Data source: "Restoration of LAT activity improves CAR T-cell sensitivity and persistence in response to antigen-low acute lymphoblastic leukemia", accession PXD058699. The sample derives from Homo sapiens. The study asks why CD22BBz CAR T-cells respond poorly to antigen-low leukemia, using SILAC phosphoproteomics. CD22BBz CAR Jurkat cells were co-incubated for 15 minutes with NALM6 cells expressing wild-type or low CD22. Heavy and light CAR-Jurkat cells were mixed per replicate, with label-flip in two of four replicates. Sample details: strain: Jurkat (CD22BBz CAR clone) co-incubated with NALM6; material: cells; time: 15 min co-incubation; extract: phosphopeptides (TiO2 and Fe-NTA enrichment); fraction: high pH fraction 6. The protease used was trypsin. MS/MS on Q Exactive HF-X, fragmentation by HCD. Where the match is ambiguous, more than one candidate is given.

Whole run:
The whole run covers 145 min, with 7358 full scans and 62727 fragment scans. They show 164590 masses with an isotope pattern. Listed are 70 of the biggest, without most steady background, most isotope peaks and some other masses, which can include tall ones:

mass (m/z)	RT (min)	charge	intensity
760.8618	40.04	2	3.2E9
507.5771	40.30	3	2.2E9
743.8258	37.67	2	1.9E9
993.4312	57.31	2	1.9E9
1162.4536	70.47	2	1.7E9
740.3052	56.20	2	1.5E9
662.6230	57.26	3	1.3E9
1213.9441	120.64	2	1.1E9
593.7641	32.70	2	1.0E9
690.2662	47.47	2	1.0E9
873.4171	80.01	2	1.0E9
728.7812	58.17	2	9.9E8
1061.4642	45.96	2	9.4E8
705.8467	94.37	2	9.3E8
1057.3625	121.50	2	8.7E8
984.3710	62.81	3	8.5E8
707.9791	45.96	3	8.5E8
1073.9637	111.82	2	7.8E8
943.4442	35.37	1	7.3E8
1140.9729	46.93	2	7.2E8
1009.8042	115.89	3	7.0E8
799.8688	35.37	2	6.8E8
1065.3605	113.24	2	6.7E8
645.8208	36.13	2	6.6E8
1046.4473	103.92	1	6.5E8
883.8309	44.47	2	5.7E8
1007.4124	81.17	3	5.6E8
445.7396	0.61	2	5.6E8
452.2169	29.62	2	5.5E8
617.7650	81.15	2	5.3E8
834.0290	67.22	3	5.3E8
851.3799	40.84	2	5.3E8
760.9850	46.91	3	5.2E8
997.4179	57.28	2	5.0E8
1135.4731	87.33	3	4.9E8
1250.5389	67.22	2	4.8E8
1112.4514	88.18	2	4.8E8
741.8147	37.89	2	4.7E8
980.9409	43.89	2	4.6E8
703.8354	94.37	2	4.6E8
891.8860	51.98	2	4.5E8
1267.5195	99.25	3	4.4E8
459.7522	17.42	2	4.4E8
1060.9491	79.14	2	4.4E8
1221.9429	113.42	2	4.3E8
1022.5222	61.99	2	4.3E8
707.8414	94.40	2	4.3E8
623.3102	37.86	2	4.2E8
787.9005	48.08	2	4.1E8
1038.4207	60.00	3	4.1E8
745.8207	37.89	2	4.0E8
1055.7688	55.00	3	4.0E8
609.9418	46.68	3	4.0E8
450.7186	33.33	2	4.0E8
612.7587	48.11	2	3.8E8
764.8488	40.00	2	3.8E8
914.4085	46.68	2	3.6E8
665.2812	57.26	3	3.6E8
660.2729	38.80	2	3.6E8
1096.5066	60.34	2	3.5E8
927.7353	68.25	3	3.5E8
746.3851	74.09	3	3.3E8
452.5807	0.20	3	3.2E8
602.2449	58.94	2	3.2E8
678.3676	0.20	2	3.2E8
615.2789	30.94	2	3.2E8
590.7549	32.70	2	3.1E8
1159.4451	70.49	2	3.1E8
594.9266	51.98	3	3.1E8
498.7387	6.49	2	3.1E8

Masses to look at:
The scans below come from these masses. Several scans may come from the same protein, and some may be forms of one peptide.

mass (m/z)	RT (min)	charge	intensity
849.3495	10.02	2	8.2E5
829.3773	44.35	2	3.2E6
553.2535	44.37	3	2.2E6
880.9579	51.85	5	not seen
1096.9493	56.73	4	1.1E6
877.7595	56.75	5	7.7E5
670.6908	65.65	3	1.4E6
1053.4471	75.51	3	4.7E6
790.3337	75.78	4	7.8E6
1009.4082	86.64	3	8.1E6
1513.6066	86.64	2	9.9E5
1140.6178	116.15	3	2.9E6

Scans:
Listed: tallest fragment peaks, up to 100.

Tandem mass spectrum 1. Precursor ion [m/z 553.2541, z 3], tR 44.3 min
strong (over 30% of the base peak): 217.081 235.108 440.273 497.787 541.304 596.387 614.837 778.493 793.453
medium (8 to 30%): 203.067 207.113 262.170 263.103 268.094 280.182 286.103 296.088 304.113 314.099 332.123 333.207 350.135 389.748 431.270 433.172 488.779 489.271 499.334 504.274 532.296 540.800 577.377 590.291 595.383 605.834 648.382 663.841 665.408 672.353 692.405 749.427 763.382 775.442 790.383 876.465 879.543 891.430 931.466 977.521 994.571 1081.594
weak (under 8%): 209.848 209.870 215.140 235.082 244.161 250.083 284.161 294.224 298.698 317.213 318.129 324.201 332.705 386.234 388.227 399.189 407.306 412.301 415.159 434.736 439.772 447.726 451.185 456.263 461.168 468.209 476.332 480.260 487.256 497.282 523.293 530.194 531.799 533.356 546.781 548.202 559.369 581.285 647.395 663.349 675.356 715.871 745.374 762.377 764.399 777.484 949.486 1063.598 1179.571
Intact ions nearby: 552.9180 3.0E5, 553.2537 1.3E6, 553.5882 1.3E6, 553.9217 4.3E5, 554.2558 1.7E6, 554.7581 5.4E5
What it could be:
* ESDFSDTLS[Phospho]PSK[Label:2H(4)]EK[Label:2H(4)] - very strong, 99%
Protein: Sarcolemmal membrane-associated protein (SLMAP, Q14BN4)
Identified fragments:
  203.067 SD internal
  207.113 FS-CO internal
  215.140 TL internal
  217.081 b2
  235.108 FS internal
  262.170 y2-H2O
  263.103 DF internal
  280.182 y2
  298.698 y5^2
  304.113 a3
  314.099 b3-H2O
  317.213 PSK[Label:2H(4)] internal
  332.123 SDF-H2O internal
  333.207 y6-H3PO4^2
  350.135 SDF internal
  389.748 y7-H3PO4^2
  412.301 y3
  440.273 y8-H3PO4^2
  451.185 FSDT internal
  461.168 b4-H2O
  480.260 y8-H2O^2
  497.787 y9-H3PO4^2
  499.334 y4
  541.304 y10-H3PO4^2
  546.781 y9^2
  548.202 b5-H2O
  581.285 y10-H2O^2
  590.291 y10^2
  596.387 y5
  614.837 y11-H3PO4^2
  665.408 y6-H3PO4
  672.353 y12-H3PO4^2
  715.871 y13-H3PO4^2
  745.374 y6-H2O
  763.382 y6
  778.493 y7-H3PO4
  876.465 y7
  879.543 y8-H3PO4
  977.521 y8
  994.571 y9-H3PO4
  1081.594 y10-H3PO4
  1179.571 y10

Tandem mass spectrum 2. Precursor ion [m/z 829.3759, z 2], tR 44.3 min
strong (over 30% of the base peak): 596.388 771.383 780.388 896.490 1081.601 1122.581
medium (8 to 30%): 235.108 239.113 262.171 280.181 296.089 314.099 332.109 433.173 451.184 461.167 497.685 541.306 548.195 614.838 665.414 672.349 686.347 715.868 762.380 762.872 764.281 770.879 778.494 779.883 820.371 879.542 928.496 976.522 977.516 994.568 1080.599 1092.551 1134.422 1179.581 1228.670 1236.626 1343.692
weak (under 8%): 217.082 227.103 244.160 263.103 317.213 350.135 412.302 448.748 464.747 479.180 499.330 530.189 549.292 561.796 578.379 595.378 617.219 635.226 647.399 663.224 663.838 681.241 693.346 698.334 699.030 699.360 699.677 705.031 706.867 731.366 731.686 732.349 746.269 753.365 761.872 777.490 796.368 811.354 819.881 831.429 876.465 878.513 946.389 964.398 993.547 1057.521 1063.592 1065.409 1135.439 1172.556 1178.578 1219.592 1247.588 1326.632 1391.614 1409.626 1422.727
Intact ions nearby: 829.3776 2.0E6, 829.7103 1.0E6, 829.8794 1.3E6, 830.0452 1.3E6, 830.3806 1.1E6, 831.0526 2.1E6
The same neutral mass as scan 1, in a different charge state and at about the same time. The peaks in common include scan 1's b2, y2, y3, y4, y5, y7, y8 and y10.
What it could be:
* ESDFSDTLS[Phospho]PSK[Label:2H(4)]EK[Label:2H(4)] - very strong, 99%
Protein: Sarcolemmal membrane-associated protein (SLMAP, Q14BN4)
Identified fragments:
  217.082 b2
  235.108 FS internal
  262.171 y2-H2O
  263.103 DF internal
  280.181 y2
  314.099 b3-H2O
  317.213 PSK[Label:2H(4)] internal
  332.109 b3
  350.135 SDF internal
  412.302 y3
  451.184 a4
  461.167 b4-H2O
  479.180 b4
  499.330 y4
  541.306 y10-H3PO4^2
  548.195 b5-H2O
  578.379 y5-H2O
  596.388 y5
  614.838 y11-H3PO4^2
  663.224 b6-H2O
  663.838 y11^2
  665.414 y6-H3PO4
  672.349 y12-H3PO4^2
  681.241 b6
  715.868 y13-H3PO4^2
  764.281 b7-H2O
  778.494 y7-H3PO4
  780.388 precursor-H3PO4^2
  820.371 precursor-H2O^2
  876.465 y7
  879.542 y8-H3PO4
  964.398 b9-H3PO4
  977.516 y8
  994.568 y9-H3PO4
  1081.601 y10-H3PO4
  1092.551 y9
  1179.581 y10
  1228.670 y11-H3PO4
  1326.632 y11
  1343.692 y12-H3PO4
  1409.626 b13-H3PO4

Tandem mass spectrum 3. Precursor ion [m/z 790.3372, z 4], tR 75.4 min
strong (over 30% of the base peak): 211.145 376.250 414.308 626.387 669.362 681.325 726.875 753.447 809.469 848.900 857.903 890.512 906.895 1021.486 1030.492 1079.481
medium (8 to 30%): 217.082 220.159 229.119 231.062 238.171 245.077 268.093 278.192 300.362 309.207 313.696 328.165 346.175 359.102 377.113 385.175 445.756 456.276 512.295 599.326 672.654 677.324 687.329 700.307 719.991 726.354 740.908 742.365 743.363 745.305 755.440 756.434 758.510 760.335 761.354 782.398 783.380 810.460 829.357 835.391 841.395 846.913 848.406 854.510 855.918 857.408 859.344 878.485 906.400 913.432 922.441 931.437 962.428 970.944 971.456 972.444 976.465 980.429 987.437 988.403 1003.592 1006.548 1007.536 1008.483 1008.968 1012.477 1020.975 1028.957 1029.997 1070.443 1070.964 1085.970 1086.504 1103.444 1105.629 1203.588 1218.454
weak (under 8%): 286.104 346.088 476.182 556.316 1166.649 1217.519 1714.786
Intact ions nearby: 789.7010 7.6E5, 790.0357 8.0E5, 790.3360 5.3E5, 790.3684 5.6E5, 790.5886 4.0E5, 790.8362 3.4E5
What it could be:
* K[Label:2H(4)]SGVS[Phospho]SDNEDDDDEEDGNYLHPSLFASK[Label:2H(4)] - weak, 60%
* K[Label:2H(4)]SGVSS[Phospho]DNEDDDDEEDGNYLHPSLFASK[Label:2H(4)] - very weak, 35%
Protein: Splicing factor, suppressor of white-apricot homolog (SFSWAP, Q12872)
Identified fragments for the leading candidate:
  220.159 b2
  238.171 y2
  309.207 y3
  346.088 DDD internal
  376.250 b4
  445.756 y8^2
  456.276 y4
  669.362 y12^2
  726.875 y13^2
  745.305 b7
  753.447 y7
  782.398 y14-H2O^2
  846.913 y15-H2O^2
  855.918 y15^2
  859.344 b8
  890.512 y8
  913.432 y16^2
  962.428 y17-NH3^2
  970.944 y17^2
  988.403 b9
  1003.592 y9
  1085.970 y19^2
  1166.649 y10
  1218.454 b11

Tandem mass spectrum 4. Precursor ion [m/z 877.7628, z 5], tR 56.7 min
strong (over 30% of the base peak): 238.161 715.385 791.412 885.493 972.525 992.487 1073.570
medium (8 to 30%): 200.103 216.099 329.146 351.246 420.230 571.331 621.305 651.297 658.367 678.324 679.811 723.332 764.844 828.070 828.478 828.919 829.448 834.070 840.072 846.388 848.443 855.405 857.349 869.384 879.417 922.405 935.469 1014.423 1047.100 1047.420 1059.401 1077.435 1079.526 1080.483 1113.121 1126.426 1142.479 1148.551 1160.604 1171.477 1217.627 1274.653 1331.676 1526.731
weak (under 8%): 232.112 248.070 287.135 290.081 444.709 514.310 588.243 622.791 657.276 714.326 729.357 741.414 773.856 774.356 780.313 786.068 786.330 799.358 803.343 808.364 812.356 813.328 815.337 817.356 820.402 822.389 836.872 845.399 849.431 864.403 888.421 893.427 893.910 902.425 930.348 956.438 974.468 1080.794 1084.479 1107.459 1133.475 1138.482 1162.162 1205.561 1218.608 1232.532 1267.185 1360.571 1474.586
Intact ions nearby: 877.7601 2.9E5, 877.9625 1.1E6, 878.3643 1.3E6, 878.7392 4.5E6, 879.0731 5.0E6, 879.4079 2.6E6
What it could be:
* AQEC[Carbamidomethyl]VSQASSPTPPHGY[Phospho]AHQPALMHSESMEEDC[Carbamidomethyl]SC[Carbamidomethyl]EGAK[Label:2H(4)] - weak, 40%
* AQEC[Carbamidomethyl]VSQASS[Phospho]PTPPHGYAHQPALMHSESMEEDC[Carbamidomethyl]SC[Carbamidomethyl]EGAK[Label:2H(4)] - very weak, 15%
* AQEC[Carbamidomethyl]VSQASSPTPPHGYAHQPALMHSES[Phospho]MEEDC[Carbamidomethyl]SC[Carbamidomethyl]EGAK[Label:2H(4)] - very weak, 15%
* AQEC[Carbamidomethyl]VSQASSPTPPHGYAHQPALMHS[Phospho]ESMEEDC[Carbamidomethyl]SC[Carbamidomethyl]EGAK[Label:2H(4)] - very weak, 10%
Protein: Serine/threonine-protein kinase SIK3 (SIK3, Q9Y2K2), if the peptide is right
Identified fragments for the leading candidate:
  200.103 b2
  329.146 b3
  588.243 b5
  657.276 b6-H2O
  803.343 b7
  815.337 y7
  857.349 b8-NH3
  930.348 y8
  1047.100 y27^3
  1059.401 y9
  1077.435 y19-H2O^2
  1107.459 b20^2
  1113.121 y29^3

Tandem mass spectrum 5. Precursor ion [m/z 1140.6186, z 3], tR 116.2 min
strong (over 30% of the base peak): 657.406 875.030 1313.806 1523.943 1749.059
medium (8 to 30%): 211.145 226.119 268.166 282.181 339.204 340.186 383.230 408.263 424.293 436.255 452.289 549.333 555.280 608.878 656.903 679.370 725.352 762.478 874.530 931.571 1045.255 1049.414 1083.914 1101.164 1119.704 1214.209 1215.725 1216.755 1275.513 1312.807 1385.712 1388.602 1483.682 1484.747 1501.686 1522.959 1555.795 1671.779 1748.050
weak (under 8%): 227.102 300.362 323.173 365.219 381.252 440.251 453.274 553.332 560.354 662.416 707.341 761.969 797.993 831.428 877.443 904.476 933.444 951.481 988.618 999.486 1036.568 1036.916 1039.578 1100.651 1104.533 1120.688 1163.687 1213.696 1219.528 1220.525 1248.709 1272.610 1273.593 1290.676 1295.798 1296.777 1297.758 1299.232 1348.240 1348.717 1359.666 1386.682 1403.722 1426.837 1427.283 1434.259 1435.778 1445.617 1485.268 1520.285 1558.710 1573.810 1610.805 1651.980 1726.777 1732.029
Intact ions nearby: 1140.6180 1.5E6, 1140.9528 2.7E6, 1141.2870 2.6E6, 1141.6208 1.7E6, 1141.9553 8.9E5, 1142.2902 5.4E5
What it could be:
* GIPLATGDTS[Phospho]PEPELLPGAPLPPPK[Label:2H(4)]EVINGNIK[Label:2H(4)] - strong, 95%
* GIPLATGDT[Phospho]SPEPELLPGAPLPPPK[Label:2H(4)]EVINGNIK[Label:2H(4)] - very weak, 5%
Protein: Eukaryotic translation initiation factor 3 subunit G (EIF3G, O75821)
Identified fragments for the leading candidate:
  211.145 IP internal
  226.119 PGA internal
  227.102 PE internal
  268.166 b3
  282.181 PLA internal
  323.173 PGAP internal
  339.204 LPGA internal
  340.186 PEL internal
  381.252 b4
  383.230 PLAT internal
  424.293 a5
  436.255 PGAPL internal
  440.251 PLATG internal
  452.289 b5
  453.274 PELL internal
  549.333 y5
  553.332 b6
  555.280 PLATGD internal
  560.354 y10^2
  608.878 y11^2
  657.406 y12^2
  662.416 y6
  679.370 PEPELL internal
  762.478 y14^2
  797.993 y15^2
  875.030 y17^2
  931.571 y18^2
  1083.914 y31^3
  1101.164 y21^2
  1119.704 y10
  1214.209 y23^2
  1216.755 y11
  1219.528 b12
  1220.525 b12 13C
  1248.709 y24-H3PO4^2
  1295.798 y12-H2O
  1296.777 y12-NH3
  1299.232 y25-H3PO4^2
  1313.806 y12
  1348.240 y25^2
  1434.259 y27^2
  1435.778 y28-H3PO4^2
  1445.617 b14
  1520.285 y29^2
  1523.943 y14
  1558.710 b15
  1573.810 b16-H3PO4
  1671.779 b16
  1732.029 y17-NH3
  1749.059 y17

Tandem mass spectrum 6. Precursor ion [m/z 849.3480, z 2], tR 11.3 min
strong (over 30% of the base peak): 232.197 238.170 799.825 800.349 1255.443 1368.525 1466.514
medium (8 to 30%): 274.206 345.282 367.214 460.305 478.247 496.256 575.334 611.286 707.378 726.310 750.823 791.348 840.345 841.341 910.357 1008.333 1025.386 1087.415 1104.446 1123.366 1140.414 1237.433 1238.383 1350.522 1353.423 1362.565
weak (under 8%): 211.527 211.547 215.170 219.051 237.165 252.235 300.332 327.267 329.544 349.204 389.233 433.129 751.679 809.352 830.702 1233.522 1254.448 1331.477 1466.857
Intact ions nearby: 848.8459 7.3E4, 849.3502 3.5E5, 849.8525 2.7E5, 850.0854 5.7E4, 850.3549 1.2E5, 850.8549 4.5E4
What it could be:
* VK[Label:2H(4)]LDDDS[Phospho]DDDEESK[Label:2H(4)] - very strong, 99%
Protein: Splicing factor, suppressor of white-apricot homolog (SFSWAP, Q12872)
Identified fragments:
  215.170 b2-NH3
  232.197 b2
  238.170 y2
  327.267 b3-H2O
  345.282 b3
  349.204 y3-H2O
  367.214 y3
  460.305 b4
  478.247 y4-H2O
  496.256 y4
  575.334 b5
  611.286 y5
  726.310 y6
  750.823 y13-H3PO4^2
  799.825 y13^2
  800.349 precursor-H3PO4^2
  840.345 precursor-H2O^2
  841.341 y7
  910.357 y8-H3PO4
  1008.333 y8
  1025.386 y9-H3PO4
  1087.415 b9
  1123.366 y9
  1140.414 y10-H3PO4
  1233.522 b11-H3PO4
  1238.383 y10
  1255.443 y11-H3PO4
  1331.477 b11
  1353.423 y11
  1362.565 b12-H3PO4
  1368.525 y12-H3PO4
  1466.514 y12

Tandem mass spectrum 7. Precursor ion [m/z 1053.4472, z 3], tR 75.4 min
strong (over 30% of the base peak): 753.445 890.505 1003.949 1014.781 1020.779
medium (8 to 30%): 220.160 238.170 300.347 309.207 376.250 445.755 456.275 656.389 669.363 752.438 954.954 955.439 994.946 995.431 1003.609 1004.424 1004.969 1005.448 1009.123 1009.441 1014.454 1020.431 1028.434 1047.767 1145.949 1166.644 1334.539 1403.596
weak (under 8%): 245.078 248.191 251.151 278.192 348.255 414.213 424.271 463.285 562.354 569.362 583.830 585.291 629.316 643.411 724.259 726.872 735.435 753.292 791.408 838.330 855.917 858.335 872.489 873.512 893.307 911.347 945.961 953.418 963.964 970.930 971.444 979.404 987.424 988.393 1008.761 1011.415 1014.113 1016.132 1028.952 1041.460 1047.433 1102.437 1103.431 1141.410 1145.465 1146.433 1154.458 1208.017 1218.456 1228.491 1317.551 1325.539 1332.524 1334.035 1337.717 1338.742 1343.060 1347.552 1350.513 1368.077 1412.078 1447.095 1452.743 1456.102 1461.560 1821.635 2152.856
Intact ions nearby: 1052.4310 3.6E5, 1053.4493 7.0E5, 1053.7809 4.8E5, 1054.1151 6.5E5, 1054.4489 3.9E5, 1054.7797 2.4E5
What it could be:
* K[Label:2H(4)]SGVSS[Phospho]DNEDDDDEEDGNYLHPSLFASK[Label:2H(4)] - strong, 85%
* K[Label:2H(4)]SGVS[Phospho]SDNEDDDDEEDGNYLHPSLFASK[Label:2H(4)] - very weak, 15%
Protein: Splicing factor, suppressor of white-apricot homolog (SFSWAP, Q12872)
Identified fragments for the leading candidate:
  220.160 b2
  238.170 y2
  245.078 ED internal
  251.151 LH internal
  309.207 y3
  348.255 a4
  376.250 b4
  414.213 YLH internal
  445.755 y8^2
  456.275 y4
  463.285 b5
  569.362 y5
  583.830 y10^2
  656.389 y6
  669.363 y12^2
  726.872 y13^2
  735.435 y7-H2O
  753.445 y7
  855.917 y15^2
  872.489 y8-H2O
  890.505 y8
  988.393 b9
  1005.448 b10-H3PO4
  1020.779 precursor-H3PO4^3
  1047.433 precursor-H2O^3
  1047.767 precursor-NH3^3
  1154.458 b21-H3PO4^2
  1166.644 y10
  1218.456 b11
  1337.717 y12
  1343.060 y24-H3PO4^2
  1350.513 b13-H3PO4
  1452.743 y13

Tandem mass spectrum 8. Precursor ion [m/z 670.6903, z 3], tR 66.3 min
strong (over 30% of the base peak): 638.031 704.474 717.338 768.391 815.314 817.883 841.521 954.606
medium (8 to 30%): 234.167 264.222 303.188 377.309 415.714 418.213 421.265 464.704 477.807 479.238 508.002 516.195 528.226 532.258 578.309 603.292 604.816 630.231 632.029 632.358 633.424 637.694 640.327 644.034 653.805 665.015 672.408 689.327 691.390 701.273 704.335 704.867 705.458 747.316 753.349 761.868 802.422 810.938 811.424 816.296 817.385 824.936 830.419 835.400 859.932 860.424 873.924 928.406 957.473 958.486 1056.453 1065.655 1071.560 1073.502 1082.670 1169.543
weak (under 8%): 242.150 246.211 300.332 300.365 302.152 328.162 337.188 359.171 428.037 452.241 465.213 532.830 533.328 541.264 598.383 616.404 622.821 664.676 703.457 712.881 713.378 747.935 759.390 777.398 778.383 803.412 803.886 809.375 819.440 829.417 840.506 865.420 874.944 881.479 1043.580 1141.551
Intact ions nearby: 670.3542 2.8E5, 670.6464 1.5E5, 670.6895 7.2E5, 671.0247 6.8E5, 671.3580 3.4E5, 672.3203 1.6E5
What it could be:
* R[Label:13C(6)]AS[Phospho]DGGANIQLHAQQLLK[Label:2H(4)] - very strong, 99%
Protein: Serine/threonine-protein kinase SIK3 (SIK3, Q9Y2K2)
Identified fragments:
  234.167 b2
  242.150 IQ internal
  246.211 y2-H2O
  264.222 y2
  302.152 b7-H3PO4^2
  303.188 b3-H3PO4
  328.162 AQQ internal
  359.171 b8-H3PO4^2
  377.309 y3
  415.714 b9-H3PO4^2
  418.213 b4-H3PO4
  421.265 y7^2
  464.704 b9^2
  477.807 y8^2
  516.195 b4
  532.258 b6-H3PO4
  533.328 y9-NH3^2
  598.383 y10^2
  603.292 b7-H3PO4
  604.816 b12-H3PO4^2
  616.404 y5-NH3
  630.231 b6
  633.424 y5
  638.031 precursor-H3PO4^3
  640.327 b13-H3PO4^2
  653.805 b12^2
  664.676 precursor-H2O^3
  665.015 precursor-NH3^3
  689.327 b13^2
  701.273 b7
  704.474 y6
  717.338 b8-H3PO4
  747.935 y14^2
  753.349 b14^2
  768.391 b15-H3PO4^2
  815.314 b8
  817.385 b15^2
  817.883 b15^2 13C
  824.936 b16-H3PO4^2
  830.419 b9-H3PO4
  841.521 y7
  865.420 b16-NH3^2
  873.924 b16^2
  881.479 b17-H3PO4^2
  928.406 b9
  954.606 y8
  958.486 b10-H3PO4
  1056.453 b10
  1065.655 y9-NH3
  1071.560 b11-H3PO4
  1082.670 y9
  1141.551 a11
  1169.543 b11

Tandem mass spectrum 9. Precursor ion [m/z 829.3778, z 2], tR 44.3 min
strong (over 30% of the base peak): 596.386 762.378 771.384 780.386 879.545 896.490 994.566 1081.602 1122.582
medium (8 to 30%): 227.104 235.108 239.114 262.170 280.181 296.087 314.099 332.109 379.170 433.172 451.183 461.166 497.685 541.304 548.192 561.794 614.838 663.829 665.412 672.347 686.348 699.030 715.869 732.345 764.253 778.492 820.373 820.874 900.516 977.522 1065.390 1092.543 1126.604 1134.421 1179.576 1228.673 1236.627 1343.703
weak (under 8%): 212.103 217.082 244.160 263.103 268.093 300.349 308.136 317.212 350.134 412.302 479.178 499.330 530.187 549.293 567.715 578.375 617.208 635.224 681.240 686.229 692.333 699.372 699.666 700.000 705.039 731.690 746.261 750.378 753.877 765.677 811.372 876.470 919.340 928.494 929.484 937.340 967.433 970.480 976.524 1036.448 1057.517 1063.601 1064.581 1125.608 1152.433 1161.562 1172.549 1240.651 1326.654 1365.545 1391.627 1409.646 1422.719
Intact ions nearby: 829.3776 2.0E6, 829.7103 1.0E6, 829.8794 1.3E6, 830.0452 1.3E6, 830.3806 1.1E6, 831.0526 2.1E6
The same neutral mass as scan 1, in a different charge state and at about the same time. The peaks in common include scan 1's b2, y2, y3, y4, y5, y7, y8 and y10.
What it could be:
* ESDFSDTLS[Phospho]PSK[Label:2H(4)]EK[Label:2H(4)] - very strong, 99%
Protein: Sarcolemmal membrane-associated protein (SLMAP, Q14BN4)
Identified fragments:
  217.082 b2
  235.108 FS internal
  262.170 y2-H2O
  263.103 DF internal
  280.181 y2
  314.099 b3-H2O
  317.212 PSK[Label:2H(4)] internal
  332.109 b3
  350.134 SDF internal
  412.302 y3
  451.183 a4
  461.166 b4-H2O
  479.178 b4
  499.330 y4
  541.304 y10-H3PO4^2
  578.375 y5-H2O
  596.386 y5
  614.838 y11-H3PO4^2
  663.829 y11^2
  665.412 y6-H3PO4
  672.347 y12-H3PO4^2
  681.240 b6
  715.869 y13-H3PO4^2
  778.492 y7-H3PO4
  780.386 precursor-H3PO4^2
  820.373 precursor-H2O^2
  820.874 precursor-H2O^2 13C
  876.470 y7
  879.545 y8-H3PO4
  977.522 y8
  994.566 y9-H3PO4
  1081.602 y10-H3PO4
  1092.543 y9
  1161.562 y10-H2O
  1179.576 y10
  1228.673 y11-H3PO4
  1326.654 y11
  1343.703 y12-H3PO4
  1409.646 b13-H3PO4

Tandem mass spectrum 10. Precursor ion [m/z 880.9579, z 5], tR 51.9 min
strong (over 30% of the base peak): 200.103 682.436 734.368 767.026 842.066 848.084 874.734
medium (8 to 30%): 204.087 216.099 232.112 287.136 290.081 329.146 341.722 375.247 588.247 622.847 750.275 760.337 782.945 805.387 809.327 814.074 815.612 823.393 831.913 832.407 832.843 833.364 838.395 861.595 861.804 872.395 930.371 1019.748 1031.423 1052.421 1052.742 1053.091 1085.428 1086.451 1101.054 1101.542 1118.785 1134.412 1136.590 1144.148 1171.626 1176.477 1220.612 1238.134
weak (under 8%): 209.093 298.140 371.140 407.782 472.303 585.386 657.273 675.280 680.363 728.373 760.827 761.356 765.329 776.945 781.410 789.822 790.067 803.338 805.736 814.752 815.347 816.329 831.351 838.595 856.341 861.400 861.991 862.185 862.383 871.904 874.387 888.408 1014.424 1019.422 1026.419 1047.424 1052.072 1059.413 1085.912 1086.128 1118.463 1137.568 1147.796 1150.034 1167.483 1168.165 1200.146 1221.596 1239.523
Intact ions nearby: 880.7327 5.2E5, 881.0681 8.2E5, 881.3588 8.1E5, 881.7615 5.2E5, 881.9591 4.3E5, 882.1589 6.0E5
What it could be:
* AQEC[Carbamidomethyl]VSQASSPTPPHGYAHQPALMHS[Phospho]ESM[Oxidation]EEDC[Carbamidomethyl]SC[Carbamidomethyl]EGAK[Label:2H(4)] - very weak, 30%
* AQEC[Carbamidomethyl]VSQASSPTPPHGYAHQPALM[Oxidation]HSES[Phospho]MEEDC[Carbamidomethyl]SC[Carbamidomethyl]EGAK[Label:2H(4)] - very weak, 25%
* AQEC[Carbamidomethyl]VSQASSPTPPHGYAHQPALM[Oxidation]HS[Phospho]ESMEEDC[Carbamidomethyl]SC[Carbamidomethyl]EGAK[Label:2H(4)] - very weak, 15%
* AQEC[Carbamidomethyl]VSQASSPTPPHGY[Phospho]AHQPALM[Oxidation]HSESMEEDC[Carbamidomethyl]SC[Carbamidomethyl]EGAK[Label:2H(4)] - very weak, 10%
Protein: Serine/threonine-protein kinase SIK3 (SIK3, Q9Y2K2), if the peptide is right
Identified fragments for the leading candidate:
  200.103 b2
  329.146 b3
  588.247 b5
  657.273 b6-H2O
  675.280 b6
  803.338 b7
  815.347 y7
  874.387 b8
  930.371 y8
  1031.423 b10-NH3
  1052.421 y27^3
  1059.413 y9
  1085.428 y19-H3PO4^2
  1085.912 y18^2
  1118.463 y29^3
  1134.412 y19^2
  1176.477 y31^3
  1200.146 y32^3

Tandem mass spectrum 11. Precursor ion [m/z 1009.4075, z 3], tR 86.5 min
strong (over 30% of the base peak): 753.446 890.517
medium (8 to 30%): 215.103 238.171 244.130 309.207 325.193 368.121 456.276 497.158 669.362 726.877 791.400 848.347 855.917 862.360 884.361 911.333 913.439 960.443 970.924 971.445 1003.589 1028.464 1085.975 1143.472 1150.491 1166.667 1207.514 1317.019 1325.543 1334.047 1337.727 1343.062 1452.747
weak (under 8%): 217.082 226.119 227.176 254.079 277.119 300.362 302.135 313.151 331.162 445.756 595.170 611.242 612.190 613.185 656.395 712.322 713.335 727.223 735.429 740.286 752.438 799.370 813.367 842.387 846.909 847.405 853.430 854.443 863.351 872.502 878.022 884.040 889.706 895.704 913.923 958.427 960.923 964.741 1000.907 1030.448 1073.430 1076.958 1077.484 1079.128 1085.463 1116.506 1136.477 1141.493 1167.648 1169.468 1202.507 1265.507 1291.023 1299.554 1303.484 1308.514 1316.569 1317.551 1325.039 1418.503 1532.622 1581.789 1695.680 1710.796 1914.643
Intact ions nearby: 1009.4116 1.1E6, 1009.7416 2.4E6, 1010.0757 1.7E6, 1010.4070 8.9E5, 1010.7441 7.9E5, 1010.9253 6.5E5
Relative to scan 7, this peptide measures about 132.12 Da lighter. Recurring here: that scan's y8, y8^2, y10, y12, y12^2, y13, y13^2 and y15^2. Moved by the same mass: that scan's b4 to 244.130 (b3 here), b5 to 331.162 (b4 here).
What it could be:
* SGVSS[Phospho]DNEDDDDEEDGNYLHPSLFASK[Label:2H(4)] - moderate, 80%
* SGVS[Phospho]SDNEDDDDEEDGNYLHPSLFASK[Label:2H(4)] - very weak, 20%
Protein: Splicing factor, suppressor of white-apricot homolog (SFSWAP, Q12872)
Identified fragments for the leading candidate:
  226.119 b3-H2O
  238.171 y2
  244.130 b3
  309.207 y3
  313.151 b4-H2O
  331.162 b4
  445.756 y8^2
  456.276 y4
  595.170 b6-H2O
  613.185 b6
  656.395 y6
  669.362 y12^2
  726.877 y13^2
  727.223 b7
  735.429 y7-H2O
  753.446 y7
  791.400 y14^2
  846.909 y15-H2O^2
  847.405 y15-NH3^2
  855.917 y15^2
  872.502 y8-H2O
  890.517 y8
  913.439 y16^2
  1003.589 y9
  1028.464 y18^2
  1076.958 y19-H2O^2
  1085.975 y19^2
  1141.493 y20-H2O^2
  1150.491 y20^2
  1166.667 y10
  1207.514 y21^2
  1299.554 y23-H3PO4^2
  1337.727 y12
  1343.062 y24-H3PO4^2
  1452.747 y13
  1581.789 y14

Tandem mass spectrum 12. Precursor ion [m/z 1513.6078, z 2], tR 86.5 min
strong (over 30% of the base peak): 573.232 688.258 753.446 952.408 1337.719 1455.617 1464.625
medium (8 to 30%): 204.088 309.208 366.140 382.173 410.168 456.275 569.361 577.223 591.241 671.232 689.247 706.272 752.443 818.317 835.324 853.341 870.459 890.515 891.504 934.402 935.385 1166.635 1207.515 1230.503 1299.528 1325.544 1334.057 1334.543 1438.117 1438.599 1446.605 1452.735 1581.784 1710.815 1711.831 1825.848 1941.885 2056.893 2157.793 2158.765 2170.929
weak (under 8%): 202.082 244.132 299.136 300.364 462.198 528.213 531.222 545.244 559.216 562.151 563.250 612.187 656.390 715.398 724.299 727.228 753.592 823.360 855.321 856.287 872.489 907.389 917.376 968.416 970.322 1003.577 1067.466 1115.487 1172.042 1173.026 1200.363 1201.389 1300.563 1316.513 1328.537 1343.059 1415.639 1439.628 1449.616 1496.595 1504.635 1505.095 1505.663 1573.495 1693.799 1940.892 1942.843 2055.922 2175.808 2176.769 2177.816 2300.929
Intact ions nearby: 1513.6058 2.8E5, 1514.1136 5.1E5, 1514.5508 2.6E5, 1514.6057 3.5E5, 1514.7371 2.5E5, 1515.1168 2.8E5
Relative to scan 7, this peptide measures about 132.12 Da lighter. Shared peaks include scan 7's y4, y5, y6, y7, y8, y10, y12 and y13. Shifted by that mass: that scan's b4 to 244.132 (b3 here), b9 to 856.287 (b8 here).
What it could be:
* SGVSS[Phospho]DNEDDDDEEDGNYLHPSLFASK[Label:2H(4)] - weak, 60%
* SGVS[Phospho]SDNEDDDDEEDGNYLHPSLFASK[Label:2H(4)] - very weak, 35%
Protein: Splicing factor, suppressor of white-apricot homolog (SFSWAP, Q12872)
Identified fragments for the leading candidate:
  244.132 b3
  309.208 y3
  456.275 y4
  569.361 y5
  656.390 y6
  727.228 b7
  753.446 y7
  856.287 b8
  872.489 y8-H2O
  890.515 y8
  1003.577 y9
  1166.635 y10
  1207.515 y21^2
  1299.528 y23-H3PO4^2
  1337.719 y12
  1343.059 y24-H3PO4^2
  1452.735 y13
  1464.625 precursor-H3PO4^2
  1505.095 precursor-NH3^2
  1581.784 y14
  1693.799 y15-NH3
  1710.815 y15
  1711.831 y15 13C
  1825.848 y16
  1940.892 y17
  1941.885 y17 13C
  2055.922 y18
  2170.929 y19
  2175.808 b20-H3PO4

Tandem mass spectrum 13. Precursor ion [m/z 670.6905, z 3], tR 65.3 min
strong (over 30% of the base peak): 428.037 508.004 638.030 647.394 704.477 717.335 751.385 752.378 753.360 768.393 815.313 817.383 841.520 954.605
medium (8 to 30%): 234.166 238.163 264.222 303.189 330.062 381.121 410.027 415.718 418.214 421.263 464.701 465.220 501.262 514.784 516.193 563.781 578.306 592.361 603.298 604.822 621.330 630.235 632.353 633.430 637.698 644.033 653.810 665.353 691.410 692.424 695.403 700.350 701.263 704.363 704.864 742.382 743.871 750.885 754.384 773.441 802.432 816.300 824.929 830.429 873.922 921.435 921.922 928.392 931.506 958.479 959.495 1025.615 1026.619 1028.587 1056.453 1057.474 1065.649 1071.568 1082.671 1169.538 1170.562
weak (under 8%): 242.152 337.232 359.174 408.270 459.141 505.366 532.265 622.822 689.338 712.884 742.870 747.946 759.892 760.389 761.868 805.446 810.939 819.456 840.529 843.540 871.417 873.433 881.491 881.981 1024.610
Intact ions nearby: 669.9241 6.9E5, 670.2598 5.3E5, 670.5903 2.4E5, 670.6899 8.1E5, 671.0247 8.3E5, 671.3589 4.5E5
The same precursor as scan 8. The peaks in common include that scan's b16^2, y2, y5, y7, y7^2, y8, y9 and y14^2.
What it could be:
* R[Label:13C(6)]AS[Phospho]DGGANIQLHAQQLLK[Label:2H(4)] - very strong, 99%
Protein: Serine/threonine-protein kinase SIK3 (SIK3, Q9Y2K2)
Identified fragments:
  234.166 b2
  242.152 IQ internal
  264.222 y2
  303.189 b3-H3PO4
  359.174 b8-H3PO4^2
  415.718 b9-H3PO4^2
  418.214 b4-H3PO4
  421.263 y7^2
  464.701 b9^2
  465.220 HAQQ internal
  505.366 y4
  516.193 b4
  532.265 b6-H3PO4
  603.298 b7-H3PO4
  604.822 b12-H3PO4^2
  630.235 b6
  633.430 y5
  638.030 precursor-H3PO4^3
  653.810 b12^2
  701.263 b7
  704.363 b14-H3PO4^2
  704.864 b14-H3PO4^2 13C
  717.335 b8-H3PO4
  747.946 y14^2
  753.360 b14^2
  768.393 b15-H3PO4^2
  805.446 y15^2
  815.313 b8
  817.383 b15^2
  824.929 b16-H3PO4^2
  830.429 b9-H3PO4
  841.520 y7
  873.922 b16^2
  881.491 b17-H3PO4^2
  928.392 b9
  954.605 y8
  958.479 b10-H3PO4
  1056.453 b10
  1065.649 y9-NH3
  1071.568 b11-H3PO4
  1082.671 y9
  1169.538 b11

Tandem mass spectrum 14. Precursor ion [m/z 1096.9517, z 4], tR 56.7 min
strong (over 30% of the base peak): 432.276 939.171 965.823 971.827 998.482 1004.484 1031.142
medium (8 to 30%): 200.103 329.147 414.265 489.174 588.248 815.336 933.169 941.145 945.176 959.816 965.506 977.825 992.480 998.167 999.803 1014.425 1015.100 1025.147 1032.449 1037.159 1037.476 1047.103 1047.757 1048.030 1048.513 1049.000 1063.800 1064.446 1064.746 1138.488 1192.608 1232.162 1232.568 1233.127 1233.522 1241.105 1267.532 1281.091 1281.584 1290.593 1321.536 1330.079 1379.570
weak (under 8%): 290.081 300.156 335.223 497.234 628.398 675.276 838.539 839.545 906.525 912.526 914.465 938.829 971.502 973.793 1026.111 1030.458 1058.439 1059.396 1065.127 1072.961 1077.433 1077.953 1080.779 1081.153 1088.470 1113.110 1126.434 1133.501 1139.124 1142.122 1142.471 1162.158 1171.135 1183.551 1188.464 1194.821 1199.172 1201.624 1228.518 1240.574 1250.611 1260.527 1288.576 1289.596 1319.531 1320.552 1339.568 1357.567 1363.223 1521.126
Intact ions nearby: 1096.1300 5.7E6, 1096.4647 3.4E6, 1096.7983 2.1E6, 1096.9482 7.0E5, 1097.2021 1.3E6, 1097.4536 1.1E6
What it could be:
* AQEC[Carbamidomethyl]VSQASSPTPPHGYAHQPALMHSES[Phospho]MEEDC[Carbamidomethyl]SC[Carbamidomethyl]EGAK[Label:2H(4)] - very weak, 25%
* AQEC[Carbamidomethyl]VSQASSPTPPHGYAHQPALMHS[Phospho]ESMEEDC[Carbamidomethyl]SC[Carbamidomethyl]EGAK[Label:2H(4)] - very weak, 25%
* AQEC[Carbamidomethyl]VSQASS[Phospho]PTPPHGYAHQPALMHSESMEEDC[Carbamidomethyl]SC[Carbamidomethyl]EGAK[Label:2H(4)] - very weak, 20%
* AQEC[Carbamidomethyl]VSQASSPTPPHGY[Phospho]AHQPALMHSESMEEDC[Carbamidomethyl]SC[Carbamidomethyl]EGAK[Label:2H(4)] - very weak, 10%
Protein: Serine/threonine-protein kinase SIK3 (SIK3, Q9Y2K2), if the peptide is right
Identified fragments for the leading candidate:
  200.103 b2
  329.147 b3
  489.174 b4
  588.248 b5
  675.276 b6
  815.336 y7
  1047.103 y27^3
  1059.396 y9
  1077.433 y19-H3PO4^2
  1080.779 y28^3
  1113.110 y29^3
  1126.434 y19^2
  1142.122 y30^3
  1171.135 y31^3
  1188.464 y10
  1194.821 y32^3
  1228.518 b12-H2O
  1521.126 y27-H3PO4^2

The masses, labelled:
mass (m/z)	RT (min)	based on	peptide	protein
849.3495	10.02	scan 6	VK[Label:2H(4)]LDDDS[Phospho]DDDEESK[Label:2H(4)]	SFSWAP
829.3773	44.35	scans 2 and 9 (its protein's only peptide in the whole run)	ESDFSDTLS[Phospho]PSK[Label:2H(4)]EK[Label:2H(4)]	SLMAP (rests on one peptide)
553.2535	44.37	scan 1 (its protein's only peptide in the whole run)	ESDFSDTLS[Phospho]PSK[Label:2H(4)]EK[Label:2H(4)]	SLMAP (rests on one peptide)
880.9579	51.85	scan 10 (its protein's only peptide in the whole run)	AQEC[Carbamidomethyl]VSQASSPTPPHGYAHQPALMHS[Phospho]ESM[Oxidation]EEDC[Carbamidomethyl]SC[Carbamidomethyl]EGAK[Label:2H(4)] (only a guess)	SIK3, if the peptide is right (rests on one peptide)
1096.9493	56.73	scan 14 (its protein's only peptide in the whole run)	AQEC[Carbamidomethyl]VSQASSPTPPHGYAHQPALMHSES[Phospho]MEEDC[Carbamidomethyl]SC[Carbamidomethyl]EGAK[Label:2H(4)] (only a guess)	SIK3, if the peptide is right (rests on one peptide)
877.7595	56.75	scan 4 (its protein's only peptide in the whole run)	AQEC[Carbamidomethyl]VSQASSPTPPHGY[Phospho]AHQPALMHSESMEEDC[Carbamidomethyl]SC[Carbamidomethyl]EGAK[Label:2H(4)] (only a guess)	SIK3, if the peptide is right (rests on one peptide)
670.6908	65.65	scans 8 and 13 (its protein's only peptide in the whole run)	R[Label:13C(6)]AS[Phospho]DGGANIQLHAQQLLK[Label:2H(4)]	SIK3 (rests on one peptide)
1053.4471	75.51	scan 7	K[Label:2H(4)]SGVSS[Phospho]DNEDDDDEEDGNYLHPSLFASK[Label:2H(4)] (site uncertain)	SFSWAP
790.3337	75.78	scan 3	K[Label:2H(4)]SGVS[Phospho]SDNEDDDDEEDGNYLHPSLFASK[Label:2H(4)] (site uncertain)	SFSWAP
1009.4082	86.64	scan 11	SGVSS[Phospho]DNEDDDDEEDGNYLHPSLFASK[Label:2H(4)] (site uncertain)	SFSWAP
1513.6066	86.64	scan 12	SGVSS[Phospho]DNEDDDDEEDGNYLHPSLFASK[Label:2H(4)] (site uncertain)	SFSWAP
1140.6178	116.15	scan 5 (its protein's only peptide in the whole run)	GIPLATGDTS[Phospho]PEPELLPGAPLPPPK[Label:2H(4)]EVINGNIK[Label:2H(4)] (site uncertain)	EIF3G (rests on one peptide)

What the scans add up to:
- Scans 3, 6, 7, 11 and 12: 3 peptides of Splicing factor, suppressor of white-apricot homolog (SFSWAP, Q12872). These scans cover residues 278-305 and 598-611 of its 951 residues.